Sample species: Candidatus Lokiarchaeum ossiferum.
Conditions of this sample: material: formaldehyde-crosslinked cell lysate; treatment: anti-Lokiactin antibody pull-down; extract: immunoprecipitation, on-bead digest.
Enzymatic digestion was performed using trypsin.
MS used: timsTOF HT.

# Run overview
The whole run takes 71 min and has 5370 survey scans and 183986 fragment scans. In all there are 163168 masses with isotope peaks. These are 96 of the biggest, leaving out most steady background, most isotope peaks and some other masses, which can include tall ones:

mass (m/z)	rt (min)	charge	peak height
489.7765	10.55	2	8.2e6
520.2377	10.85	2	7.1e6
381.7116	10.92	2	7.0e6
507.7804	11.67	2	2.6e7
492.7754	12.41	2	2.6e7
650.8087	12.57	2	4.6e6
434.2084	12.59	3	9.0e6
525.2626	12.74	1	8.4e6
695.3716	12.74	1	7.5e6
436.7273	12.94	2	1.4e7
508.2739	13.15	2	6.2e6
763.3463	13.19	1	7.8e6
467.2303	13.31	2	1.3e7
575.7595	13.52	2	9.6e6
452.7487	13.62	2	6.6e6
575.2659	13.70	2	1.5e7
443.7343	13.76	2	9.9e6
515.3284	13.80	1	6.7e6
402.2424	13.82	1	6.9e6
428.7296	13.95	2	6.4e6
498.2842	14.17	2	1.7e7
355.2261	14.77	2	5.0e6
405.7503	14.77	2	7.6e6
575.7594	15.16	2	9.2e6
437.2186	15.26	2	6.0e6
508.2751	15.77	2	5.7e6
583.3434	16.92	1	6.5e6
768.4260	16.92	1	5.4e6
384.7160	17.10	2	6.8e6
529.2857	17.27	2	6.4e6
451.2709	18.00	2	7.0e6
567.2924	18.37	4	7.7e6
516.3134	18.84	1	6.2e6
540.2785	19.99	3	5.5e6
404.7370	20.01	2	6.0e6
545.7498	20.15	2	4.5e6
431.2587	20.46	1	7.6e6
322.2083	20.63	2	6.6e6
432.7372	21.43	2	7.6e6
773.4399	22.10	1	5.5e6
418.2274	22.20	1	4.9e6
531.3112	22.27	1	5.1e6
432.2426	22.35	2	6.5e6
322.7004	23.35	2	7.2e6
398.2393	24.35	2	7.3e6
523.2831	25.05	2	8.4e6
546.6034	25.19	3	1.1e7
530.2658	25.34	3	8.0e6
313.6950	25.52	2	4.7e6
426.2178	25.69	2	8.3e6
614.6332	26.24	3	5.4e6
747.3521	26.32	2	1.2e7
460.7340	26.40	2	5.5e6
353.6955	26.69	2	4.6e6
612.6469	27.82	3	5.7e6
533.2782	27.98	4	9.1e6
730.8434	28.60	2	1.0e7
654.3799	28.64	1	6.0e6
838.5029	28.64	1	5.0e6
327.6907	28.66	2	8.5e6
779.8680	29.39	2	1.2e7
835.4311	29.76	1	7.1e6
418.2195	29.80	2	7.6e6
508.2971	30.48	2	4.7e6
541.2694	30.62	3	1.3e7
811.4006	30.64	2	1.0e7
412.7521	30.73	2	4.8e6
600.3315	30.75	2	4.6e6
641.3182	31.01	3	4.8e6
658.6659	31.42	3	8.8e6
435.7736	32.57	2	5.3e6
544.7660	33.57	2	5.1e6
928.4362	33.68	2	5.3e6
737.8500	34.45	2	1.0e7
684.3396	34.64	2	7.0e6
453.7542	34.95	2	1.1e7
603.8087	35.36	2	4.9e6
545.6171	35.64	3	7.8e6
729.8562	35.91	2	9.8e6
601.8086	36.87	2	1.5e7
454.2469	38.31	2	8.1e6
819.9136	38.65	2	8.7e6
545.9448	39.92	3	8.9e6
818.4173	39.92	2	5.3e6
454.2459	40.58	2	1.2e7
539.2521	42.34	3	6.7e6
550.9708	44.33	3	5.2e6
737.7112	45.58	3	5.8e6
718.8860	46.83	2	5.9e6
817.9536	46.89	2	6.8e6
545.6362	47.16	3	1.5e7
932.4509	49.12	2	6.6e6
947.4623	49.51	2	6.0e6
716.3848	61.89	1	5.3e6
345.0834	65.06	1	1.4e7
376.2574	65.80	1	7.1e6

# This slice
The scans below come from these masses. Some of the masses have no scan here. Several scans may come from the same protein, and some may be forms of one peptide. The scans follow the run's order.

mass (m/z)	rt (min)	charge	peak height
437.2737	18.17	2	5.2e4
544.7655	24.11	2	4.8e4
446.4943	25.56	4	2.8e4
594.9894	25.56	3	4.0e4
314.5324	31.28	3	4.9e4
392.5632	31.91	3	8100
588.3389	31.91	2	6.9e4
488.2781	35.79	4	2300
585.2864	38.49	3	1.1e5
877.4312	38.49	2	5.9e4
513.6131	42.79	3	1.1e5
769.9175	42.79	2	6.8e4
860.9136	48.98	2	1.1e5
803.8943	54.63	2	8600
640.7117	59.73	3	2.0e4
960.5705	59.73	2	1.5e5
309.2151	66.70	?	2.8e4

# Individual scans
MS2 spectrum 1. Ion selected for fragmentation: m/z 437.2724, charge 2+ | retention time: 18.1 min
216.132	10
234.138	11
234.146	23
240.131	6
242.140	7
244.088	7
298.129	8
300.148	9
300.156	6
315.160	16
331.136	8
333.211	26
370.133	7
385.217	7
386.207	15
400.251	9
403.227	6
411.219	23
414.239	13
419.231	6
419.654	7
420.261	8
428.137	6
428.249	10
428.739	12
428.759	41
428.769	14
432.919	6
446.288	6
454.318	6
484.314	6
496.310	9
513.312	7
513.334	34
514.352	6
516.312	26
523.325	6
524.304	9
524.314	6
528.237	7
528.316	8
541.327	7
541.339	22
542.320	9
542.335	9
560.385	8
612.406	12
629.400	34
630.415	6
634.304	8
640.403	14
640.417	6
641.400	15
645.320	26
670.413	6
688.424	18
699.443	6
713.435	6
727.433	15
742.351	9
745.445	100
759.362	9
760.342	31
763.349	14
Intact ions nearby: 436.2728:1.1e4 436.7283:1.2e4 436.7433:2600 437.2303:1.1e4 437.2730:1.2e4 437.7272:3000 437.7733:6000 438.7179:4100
Match: KGEIIVSK 99%
Protein: 3-ketoacyl-CoA thiolase (NEF87_001581, A0ABY6HP46)
Labelled peaks: 234.146 is y2, 333.211 is y3, 688.424 is y6, 745.445 is y7, 315.160 is b3, 428.249 is b4, 541.339 is b5, 640.403 is b6, 727.433 is b7, 216.132 is y2-H2O, 670.413 is y6-H2O, 411.219 is b4-NH3, 523.325 is b5-H2O, 524.304 is b5-NH3, 612.406 is a6, 699.443 is a7, 428.759 is precursor-NH3(2+), 300.156 is int(GEI)

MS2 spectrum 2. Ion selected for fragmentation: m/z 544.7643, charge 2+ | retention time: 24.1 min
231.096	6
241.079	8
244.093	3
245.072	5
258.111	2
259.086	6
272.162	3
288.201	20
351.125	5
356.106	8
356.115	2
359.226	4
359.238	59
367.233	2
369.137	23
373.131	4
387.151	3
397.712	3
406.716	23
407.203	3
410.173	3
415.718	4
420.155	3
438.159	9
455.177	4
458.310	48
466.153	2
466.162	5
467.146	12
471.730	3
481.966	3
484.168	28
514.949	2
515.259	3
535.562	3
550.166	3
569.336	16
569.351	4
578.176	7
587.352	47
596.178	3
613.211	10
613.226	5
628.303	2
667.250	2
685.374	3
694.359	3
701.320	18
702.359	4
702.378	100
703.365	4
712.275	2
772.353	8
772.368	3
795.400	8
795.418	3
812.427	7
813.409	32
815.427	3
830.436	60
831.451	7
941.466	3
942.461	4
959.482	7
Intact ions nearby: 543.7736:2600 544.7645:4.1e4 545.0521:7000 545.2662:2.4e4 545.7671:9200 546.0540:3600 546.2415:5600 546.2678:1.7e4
Match: EEQDEVALR 99%
Protein: 3-ketoacyl-CoA thiolase (NEF87_001581, A0ABY6HP46)
Labelled peaks: 288.201 is y2, 359.238 is y3, 458.310 is y4, 587.352 is y5, 702.378 is y6, 830.436 is y7, 415.718 is y7(2+), 959.482 is y8, 387.151 is b3, 569.336 is y5-H2O, 812.427 is y7-H2O, 813.409 is y7-NH3, 406.716 is y7-H2O(2+), 407.203 is y7-NH3(2+), 941.466 is y8-H2O, 942.461 is y8-NH3, 471.730 is y8-NH3(2+), 241.079 is b2-H2O, 369.137 is b3-H2O, 484.168 is b4-H2O, 613.211 is b5-H2O, 712.275 is b6-H2O, 231.096 is a2, 244.093 is int(QD)

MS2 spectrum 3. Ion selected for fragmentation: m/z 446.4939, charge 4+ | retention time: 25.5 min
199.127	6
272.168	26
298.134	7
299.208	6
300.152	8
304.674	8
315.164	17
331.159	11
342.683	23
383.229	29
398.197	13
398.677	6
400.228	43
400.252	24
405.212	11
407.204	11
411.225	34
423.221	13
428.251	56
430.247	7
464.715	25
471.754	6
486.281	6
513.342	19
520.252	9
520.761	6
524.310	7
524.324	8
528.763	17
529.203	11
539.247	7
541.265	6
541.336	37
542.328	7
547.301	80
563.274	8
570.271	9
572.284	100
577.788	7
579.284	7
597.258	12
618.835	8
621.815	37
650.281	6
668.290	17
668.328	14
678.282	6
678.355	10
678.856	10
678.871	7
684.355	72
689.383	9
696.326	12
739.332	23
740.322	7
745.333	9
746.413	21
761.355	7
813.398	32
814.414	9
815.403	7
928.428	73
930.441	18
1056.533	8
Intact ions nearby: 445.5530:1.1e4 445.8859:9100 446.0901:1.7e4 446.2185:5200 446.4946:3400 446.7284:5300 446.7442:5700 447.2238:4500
Against scan 1, the neutral mass is about 909.42 Da heavier. Shared peaks include scan 1's b3, b4 and b5.
Match: KGEIIVSKDEHFQPR 99%
Protein: 3-ketoacyl-CoA thiolase (NEF87_001581, A0ABY6HP46)
Labelled peaks: 272.168 is y2, 400.228 is y3, 547.301 is y4, 684.355 is y5, 342.683 is y5(2+), 813.398 is y6, 407.204 is y6(2+), 928.428 is y7, 464.715 is y7(2+), 1056.533 is y8, 528.763 is y8(2+), 572.284 is y9(2+), 621.815 is y10(2+), 678.355 is y11(2+), 315.164 is b3, 428.251 is b4, 541.336 is b5, 618.835 is b11(2+), 398.197 is y6-H2O(2+), 520.252 is y8-NH3(2+), 563.274 is y9-H2O(2+), 411.225 is b4-NH3, 524.310 is b5-NH3, 513.342 is a5, 331.159 is int(SKD), 529.203 is int(DEHF), 678.856 is y11(2+) M+1

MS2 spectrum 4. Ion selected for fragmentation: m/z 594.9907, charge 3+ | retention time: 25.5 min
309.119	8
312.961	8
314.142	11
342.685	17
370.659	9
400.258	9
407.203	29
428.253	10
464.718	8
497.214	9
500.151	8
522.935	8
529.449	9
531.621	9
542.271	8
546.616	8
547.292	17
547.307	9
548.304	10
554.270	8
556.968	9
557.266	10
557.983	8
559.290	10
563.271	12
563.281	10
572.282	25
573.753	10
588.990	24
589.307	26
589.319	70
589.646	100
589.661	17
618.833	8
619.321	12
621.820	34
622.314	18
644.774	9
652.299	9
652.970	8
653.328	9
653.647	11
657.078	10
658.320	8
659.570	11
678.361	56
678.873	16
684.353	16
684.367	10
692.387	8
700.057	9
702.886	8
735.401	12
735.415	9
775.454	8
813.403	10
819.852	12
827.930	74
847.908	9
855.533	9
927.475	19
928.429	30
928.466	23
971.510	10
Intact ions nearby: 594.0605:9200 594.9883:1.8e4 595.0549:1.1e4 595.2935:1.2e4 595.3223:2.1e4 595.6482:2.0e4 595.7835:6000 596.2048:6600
Same neutral mass as scan 3, in a different charge state and at about the same time. Recurring here: that scan's y5(2+), y6, y6(2+), y7, y7(2+), y9(2+), y10(2+) and y11(2+).
Match: KGEIIVSKDEHFQPR 99%
Protein: 3-ketoacyl-CoA thiolase (NEF87_001581, A0ABY6HP46)
Labelled peaks: 547.292 is y4, 684.353 is y5, 342.685 is y5(2+), 813.403 is y6, 407.203 is y6(2+), 928.429 is y7, 464.718 is y7(2+), 572.282 is y9(2+), 621.820 is y10(2+), 678.361 is y11(2+), 827.930 is y14(2+), 428.253 is b4, 855.533 is b8, 618.833 is b11(2+), 563.271 is y9-H2O(2+), 400.258 is a4, 588.990 is precursor-H2O(3+), 589.307 is precursor-NH3(3+)

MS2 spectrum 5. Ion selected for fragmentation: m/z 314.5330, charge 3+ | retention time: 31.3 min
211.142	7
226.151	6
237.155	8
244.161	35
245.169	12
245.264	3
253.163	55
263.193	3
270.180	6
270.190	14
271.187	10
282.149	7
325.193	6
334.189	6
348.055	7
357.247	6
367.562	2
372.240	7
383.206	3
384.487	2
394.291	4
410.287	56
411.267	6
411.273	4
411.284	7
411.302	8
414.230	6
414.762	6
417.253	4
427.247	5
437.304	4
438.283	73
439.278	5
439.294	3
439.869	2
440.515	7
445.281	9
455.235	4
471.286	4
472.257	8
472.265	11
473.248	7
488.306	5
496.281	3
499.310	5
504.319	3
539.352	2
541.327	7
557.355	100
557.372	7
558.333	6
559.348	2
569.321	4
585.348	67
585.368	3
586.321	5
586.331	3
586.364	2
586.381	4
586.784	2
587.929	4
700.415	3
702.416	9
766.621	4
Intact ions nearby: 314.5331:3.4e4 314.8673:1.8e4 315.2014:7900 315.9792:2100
Match: LRPAFIPK 95%
Protein: 3-ketoacyl-CoA thiolase (NEF87_001581, A0ABY6HP46)
Labelled peaks: 244.161 is y2, 357.247 is y3, 504.319 is y4, 414.762 is y7(2+), 270.190 is b2, 438.283 is b4, 585.348 is b5, 558.333 is y5-NH3, 253.163 is b2-NH3, 410.287 is a4, 557.355 is a5, 472.265 is int(RPAF)

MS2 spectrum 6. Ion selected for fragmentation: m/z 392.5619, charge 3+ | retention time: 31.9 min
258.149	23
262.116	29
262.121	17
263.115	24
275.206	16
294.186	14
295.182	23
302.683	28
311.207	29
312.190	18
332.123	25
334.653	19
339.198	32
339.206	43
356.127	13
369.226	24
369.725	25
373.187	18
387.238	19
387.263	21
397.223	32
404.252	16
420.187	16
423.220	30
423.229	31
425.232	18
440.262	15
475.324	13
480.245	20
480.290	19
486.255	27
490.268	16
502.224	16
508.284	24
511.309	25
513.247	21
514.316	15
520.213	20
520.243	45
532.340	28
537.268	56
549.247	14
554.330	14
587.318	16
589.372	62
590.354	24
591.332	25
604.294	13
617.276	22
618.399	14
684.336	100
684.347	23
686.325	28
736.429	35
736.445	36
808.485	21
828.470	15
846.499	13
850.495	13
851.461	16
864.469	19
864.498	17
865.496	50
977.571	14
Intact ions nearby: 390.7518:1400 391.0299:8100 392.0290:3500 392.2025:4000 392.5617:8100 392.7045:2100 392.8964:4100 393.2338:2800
Match: TPIGAFGGSLKK 99%
Protein: 3-ketoacyl-CoA thiolase (NEF87_001581, A0ABY6HP46)
Labelled peaks: 275.206 is y2, 475.324 is y4, 532.340 is y5, 589.372 is y6, 295.182 is y6(2+), 736.429 is y7, 864.498 is y9, 977.571 is y10, 312.190 is b3, 587.318 is b6, 846.499 is y9-H2O, 480.290 is y10-H2O(2+), 294.186 is b3-H2O

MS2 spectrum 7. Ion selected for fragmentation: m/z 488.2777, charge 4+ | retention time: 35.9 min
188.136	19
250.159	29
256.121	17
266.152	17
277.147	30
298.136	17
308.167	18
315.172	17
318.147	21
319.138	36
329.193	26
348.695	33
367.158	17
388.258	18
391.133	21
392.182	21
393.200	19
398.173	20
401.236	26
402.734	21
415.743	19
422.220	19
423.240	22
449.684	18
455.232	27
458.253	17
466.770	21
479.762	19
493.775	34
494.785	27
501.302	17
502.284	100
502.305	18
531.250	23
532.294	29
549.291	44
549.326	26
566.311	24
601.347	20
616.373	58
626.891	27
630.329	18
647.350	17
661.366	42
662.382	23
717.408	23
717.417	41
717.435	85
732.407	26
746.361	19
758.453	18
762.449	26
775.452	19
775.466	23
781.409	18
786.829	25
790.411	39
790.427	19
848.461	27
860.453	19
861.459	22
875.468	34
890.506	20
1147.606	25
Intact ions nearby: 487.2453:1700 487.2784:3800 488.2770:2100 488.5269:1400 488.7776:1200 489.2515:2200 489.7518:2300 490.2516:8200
Match: KVQTPHLGAAVMTEAIKR 90%
Protein: 3-ketoacyl-CoA thiolase (NEF87_001581, A0ABY6HP46)
Labelled peaks: 616.373 is y5, 717.417 is y6, 848.461 is y7, 532.294 is y15(3+), 402.734 is b7(2+), 466.770 is b9(2+), 502.284 is b10(2+), 458.253 is b9-NH3(2+), 493.775 is b10-NH3(2+)

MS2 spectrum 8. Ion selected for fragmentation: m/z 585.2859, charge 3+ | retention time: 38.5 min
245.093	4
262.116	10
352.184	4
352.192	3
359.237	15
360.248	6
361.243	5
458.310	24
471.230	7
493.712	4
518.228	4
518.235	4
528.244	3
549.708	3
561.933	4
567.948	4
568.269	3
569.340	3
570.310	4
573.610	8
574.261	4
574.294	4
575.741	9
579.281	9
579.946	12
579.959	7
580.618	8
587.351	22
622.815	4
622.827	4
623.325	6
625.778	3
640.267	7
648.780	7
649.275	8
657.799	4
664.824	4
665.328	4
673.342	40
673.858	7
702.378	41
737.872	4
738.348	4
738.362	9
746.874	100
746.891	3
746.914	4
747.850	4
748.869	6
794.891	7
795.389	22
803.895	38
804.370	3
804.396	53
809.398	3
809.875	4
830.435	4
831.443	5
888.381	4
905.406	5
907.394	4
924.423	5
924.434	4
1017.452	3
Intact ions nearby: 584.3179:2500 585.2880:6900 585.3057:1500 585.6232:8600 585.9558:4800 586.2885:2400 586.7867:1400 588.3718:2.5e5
Compared with scan 2, the neutral mass is about 665.32 Da heavier. The peaks in common include scan 2's y3, y4, y5, y6 and y7.
Match: FNFTREEQDEVALR 99%
Protein: 3-ketoacyl-CoA thiolase (NEF87_001581, A0ABY6HP46)
Labelled peaks: 359.237 is y3, 458.310 is y4, 587.351 is y5, 702.378 is y6, 830.435 is y7, 622.815 is y10(2+), 673.342 is y11(2+), 746.874 is y12(2+), 803.895 is y13(2+), 262.116 is b2, 795.389 is b6, 924.423 is b7, 648.780 is b10(2+), 569.340 is y5-H2O, 664.824 is y11-NH3(2+), 737.872 is y12-H2O(2+), 738.362 is y12-NH3(2+), 794.891 is y13-H2O(2+), 245.093 is b2-NH3, 907.394 is b7-NH3, 518.228 is b8-NH3(2+), 575.741 is b9-NH3(2+), 640.267 is b10-NH3(2+), 579.281 is precursor-H2O(3+), 665.328 is y11-NH3(2+) M+1, 804.396 is y13(2+) M+1, 831.443 is y7 M+1

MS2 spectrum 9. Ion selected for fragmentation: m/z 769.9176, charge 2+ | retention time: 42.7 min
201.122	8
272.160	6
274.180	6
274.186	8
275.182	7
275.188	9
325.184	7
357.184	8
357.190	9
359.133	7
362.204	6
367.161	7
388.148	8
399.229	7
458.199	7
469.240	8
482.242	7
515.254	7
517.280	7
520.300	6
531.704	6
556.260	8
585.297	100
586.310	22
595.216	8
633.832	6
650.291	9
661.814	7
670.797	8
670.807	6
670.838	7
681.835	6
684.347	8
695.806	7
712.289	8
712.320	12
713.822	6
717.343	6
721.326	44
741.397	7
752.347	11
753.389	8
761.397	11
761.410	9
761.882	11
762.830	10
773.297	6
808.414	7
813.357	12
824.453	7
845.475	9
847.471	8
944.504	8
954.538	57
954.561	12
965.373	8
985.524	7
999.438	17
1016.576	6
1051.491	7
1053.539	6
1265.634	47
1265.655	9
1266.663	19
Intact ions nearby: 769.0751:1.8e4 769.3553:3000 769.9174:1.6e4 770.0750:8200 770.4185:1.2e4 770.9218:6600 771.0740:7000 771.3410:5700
Match: RAEIDPNILQDVR 90%
Protein: 3-ketoacyl-CoA thiolase (NEF87_001581, A0ABY6HP46)
Labelled peaks: 274.186 is y2, 517.280 is y4, 954.538 is y8, 357.190 is b3, 585.297 is b5, 1265.655 is b11, 761.410 is precursor-NH3(2+)

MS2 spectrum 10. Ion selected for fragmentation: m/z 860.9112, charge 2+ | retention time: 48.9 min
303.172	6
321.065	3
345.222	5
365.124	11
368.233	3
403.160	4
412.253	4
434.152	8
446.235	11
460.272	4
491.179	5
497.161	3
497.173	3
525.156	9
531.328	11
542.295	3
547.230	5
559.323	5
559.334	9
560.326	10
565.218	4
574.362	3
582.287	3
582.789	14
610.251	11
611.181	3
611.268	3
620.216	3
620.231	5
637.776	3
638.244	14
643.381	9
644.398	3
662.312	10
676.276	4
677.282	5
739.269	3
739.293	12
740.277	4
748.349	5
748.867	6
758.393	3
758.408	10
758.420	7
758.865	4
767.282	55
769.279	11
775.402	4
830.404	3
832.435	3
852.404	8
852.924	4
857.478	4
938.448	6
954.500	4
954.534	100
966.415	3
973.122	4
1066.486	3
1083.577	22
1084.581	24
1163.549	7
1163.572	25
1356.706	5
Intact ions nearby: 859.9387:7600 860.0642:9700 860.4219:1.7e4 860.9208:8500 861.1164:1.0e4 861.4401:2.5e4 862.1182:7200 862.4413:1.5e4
Match: FGC[Carbamidomethyl]C[Carbamidomethyl]LEPVDALNVAR 99%
Protein: 3-ketoacyl-CoA thiolase (NEF87_001581, A0ABY6HP46)
Labelled peaks: 345.222 is y3, 643.381 is y6, 758.420 is y7, 857.478 is y8, 954.534 is y9, 1083.577 is y10, 542.295 is y10(2+), 1356.706 is y12, 758.865 is y13(2+), 365.124 is b3, 525.156 is b4, 638.244 is b5, 767.282 is b6, 620.231 is b5-H2O, 497.161 is a4, 739.293 is a6, 852.404 is precursor-NH3(2+), 321.065 is int(C[Carbamidomethyl]C[Carbamidomethyl]), 403.160 is int(C[Carbamidomethyl]LE), 434.152 is int(C[Carbamidomethyl]C[Carbamidomethyl]L), 1084.581 is y10 M+1
Another precursor seems to contribute: IIANFPQYLTEEQR (2+, m/z 861.45): 412.253 is b4, 559.323 is b5, 662.312 is y5, 1163.572 is y9

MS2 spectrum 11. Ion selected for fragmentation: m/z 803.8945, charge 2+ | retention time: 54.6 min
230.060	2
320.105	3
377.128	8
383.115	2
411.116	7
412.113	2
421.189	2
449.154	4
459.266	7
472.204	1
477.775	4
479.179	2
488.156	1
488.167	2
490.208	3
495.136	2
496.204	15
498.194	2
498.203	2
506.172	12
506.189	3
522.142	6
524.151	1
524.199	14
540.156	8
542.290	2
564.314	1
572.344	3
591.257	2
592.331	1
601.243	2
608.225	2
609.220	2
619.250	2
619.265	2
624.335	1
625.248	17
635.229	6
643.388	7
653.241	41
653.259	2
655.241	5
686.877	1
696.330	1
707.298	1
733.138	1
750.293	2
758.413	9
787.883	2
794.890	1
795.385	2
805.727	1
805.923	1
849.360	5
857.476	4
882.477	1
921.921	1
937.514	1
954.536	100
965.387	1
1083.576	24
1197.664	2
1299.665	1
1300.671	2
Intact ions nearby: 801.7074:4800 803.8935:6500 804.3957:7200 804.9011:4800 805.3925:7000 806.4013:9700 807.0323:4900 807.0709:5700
Relative to scan 10, this peptide measures about 114.03 Da lighter. Recurring here: that scan's y6, y7, y8, y9, y10 and y10(2+). Shifted by that mass: scan 10's b4 to 411.116, b5 to 524.199, b6 to 653.241.
Match: FGCCLEPVDALNVAR 99%
Protein: 3-ketoacyl-CoA thiolase (NEF87_001581, A0ABY6HP46)
Labelled peaks: 459.266 is y4, 572.344 is y5, 643.388 is y6, 758.413 is y7, 857.476 is y8, 954.536 is y9, 477.775 is y9(2+), 1083.576 is y10, 542.290 is y10(2+), 1299.665 is y12, 411.116 is b4, 524.199 is b5, 653.241 is b6, 750.293 is b7, 849.360 is b8, 937.514 is y9-NH3, 506.189 is b5-H2O, 635.229 is b6-H2O, 496.204 is a5, 625.248 is a6, 377.128 is int(GCCL), 449.154 is int(CCLE), 1300.671 is y12 M+1

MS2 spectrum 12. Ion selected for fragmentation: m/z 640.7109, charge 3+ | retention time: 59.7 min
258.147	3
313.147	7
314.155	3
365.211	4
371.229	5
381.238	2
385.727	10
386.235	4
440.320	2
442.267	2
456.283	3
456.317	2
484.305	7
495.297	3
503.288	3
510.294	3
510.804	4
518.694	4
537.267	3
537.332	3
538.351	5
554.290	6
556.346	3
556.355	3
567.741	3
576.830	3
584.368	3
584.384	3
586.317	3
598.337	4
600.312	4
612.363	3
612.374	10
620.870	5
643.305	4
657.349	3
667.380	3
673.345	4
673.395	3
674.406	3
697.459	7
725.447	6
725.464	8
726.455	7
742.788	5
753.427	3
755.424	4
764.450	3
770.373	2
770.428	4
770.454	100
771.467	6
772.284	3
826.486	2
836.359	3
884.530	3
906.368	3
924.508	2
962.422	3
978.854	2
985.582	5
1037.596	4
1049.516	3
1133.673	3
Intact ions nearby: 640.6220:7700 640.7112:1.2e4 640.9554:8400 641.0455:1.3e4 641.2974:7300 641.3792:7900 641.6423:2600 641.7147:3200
Match: VSALLAGIPNTIPAVTINR 99%
Protein: 3-ketoacyl-CoA thiolase (NEF87_001581, A0ABY6HP46)
Labelled peaks: 503.288 is y4, 673.395 is y6, 770.454 is y7, 385.727 is y7(2+), 442.267 is y8(2+), 598.337 is y11(2+), 258.147 is b3, 371.229 is b4, 484.305 is b5, 612.374 is b7, 725.464 is b8, 1037.596 is b11, 753.427 is y7-NH3, 537.332 is b6-H2O, 1133.673 is b12-NH3, 456.317 is a5, 697.459 is a8, 313.147 is int(PNT)

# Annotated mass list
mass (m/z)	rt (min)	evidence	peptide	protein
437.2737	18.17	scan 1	KGEIIVSK	3-ketoacyl-CoA thiolase (A0ABY6HP46)
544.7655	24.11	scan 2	EEQDEVALR	3-ketoacyl-CoA thiolase (A0ABY6HP46)
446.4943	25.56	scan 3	KGEIIVSKDEHFQPR	3-ketoacyl-CoA thiolase (A0ABY6HP46)
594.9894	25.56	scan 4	KGEIIVSKDEHFQPR	3-ketoacyl-CoA thiolase (A0ABY6HP46)
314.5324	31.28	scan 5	LRPAFIPK	3-ketoacyl-CoA thiolase (A0ABY6HP46)
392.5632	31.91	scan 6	TPIGAFGGSLKK	3-ketoacyl-CoA thiolase (A0ABY6HP46)
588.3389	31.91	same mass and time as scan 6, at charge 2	TPIGAFGGSLKK	3-ketoacyl-CoA thiolase (A0ABY6HP46)
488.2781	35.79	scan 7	KVQTPHLGAAVMTEAIKR	3-ketoacyl-CoA thiolase (A0ABY6HP46)
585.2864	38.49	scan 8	FNFTREEQDEVALR	3-ketoacyl-CoA thiolase (A0ABY6HP46)
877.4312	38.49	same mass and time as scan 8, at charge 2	FNFTREEQDEVALR	3-ketoacyl-CoA thiolase (A0ABY6HP46)
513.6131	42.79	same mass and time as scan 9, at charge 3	RAEIDPNILQDVR	3-ketoacyl-CoA thiolase (A0ABY6HP46)
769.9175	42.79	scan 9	RAEIDPNILQDVR	3-ketoacyl-CoA thiolase (A0ABY6HP46)
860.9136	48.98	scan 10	FGC[Carbamidomethyl]C[Carbamidomethyl]LEPVDALNVAR	3-ketoacyl-CoA thiolase (A0ABY6HP46)
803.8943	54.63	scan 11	FGCCLEPVDALNVAR	3-ketoacyl-CoA thiolase (A0ABY6HP46)
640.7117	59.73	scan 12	VSALLAGIPNTIPAVTINR	3-ketoacyl-CoA thiolase (A0ABY6HP46)
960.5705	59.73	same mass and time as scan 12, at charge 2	VSALLAGIPNTIPAVTINR	3-ketoacyl-CoA thiolase (A0ABY6HP46)
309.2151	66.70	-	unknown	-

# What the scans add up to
- Scans 1, 2, 3, 4, 5, 6, 7, 8, 9, 10, 11 and 12: 10 peptides of 3-ketoacyl-CoA thiolase (NEF87_001581, A0ABY6HP46). These scans cover residues 81-155, 252-265, 293-307 and 316-323 of its 478 residues.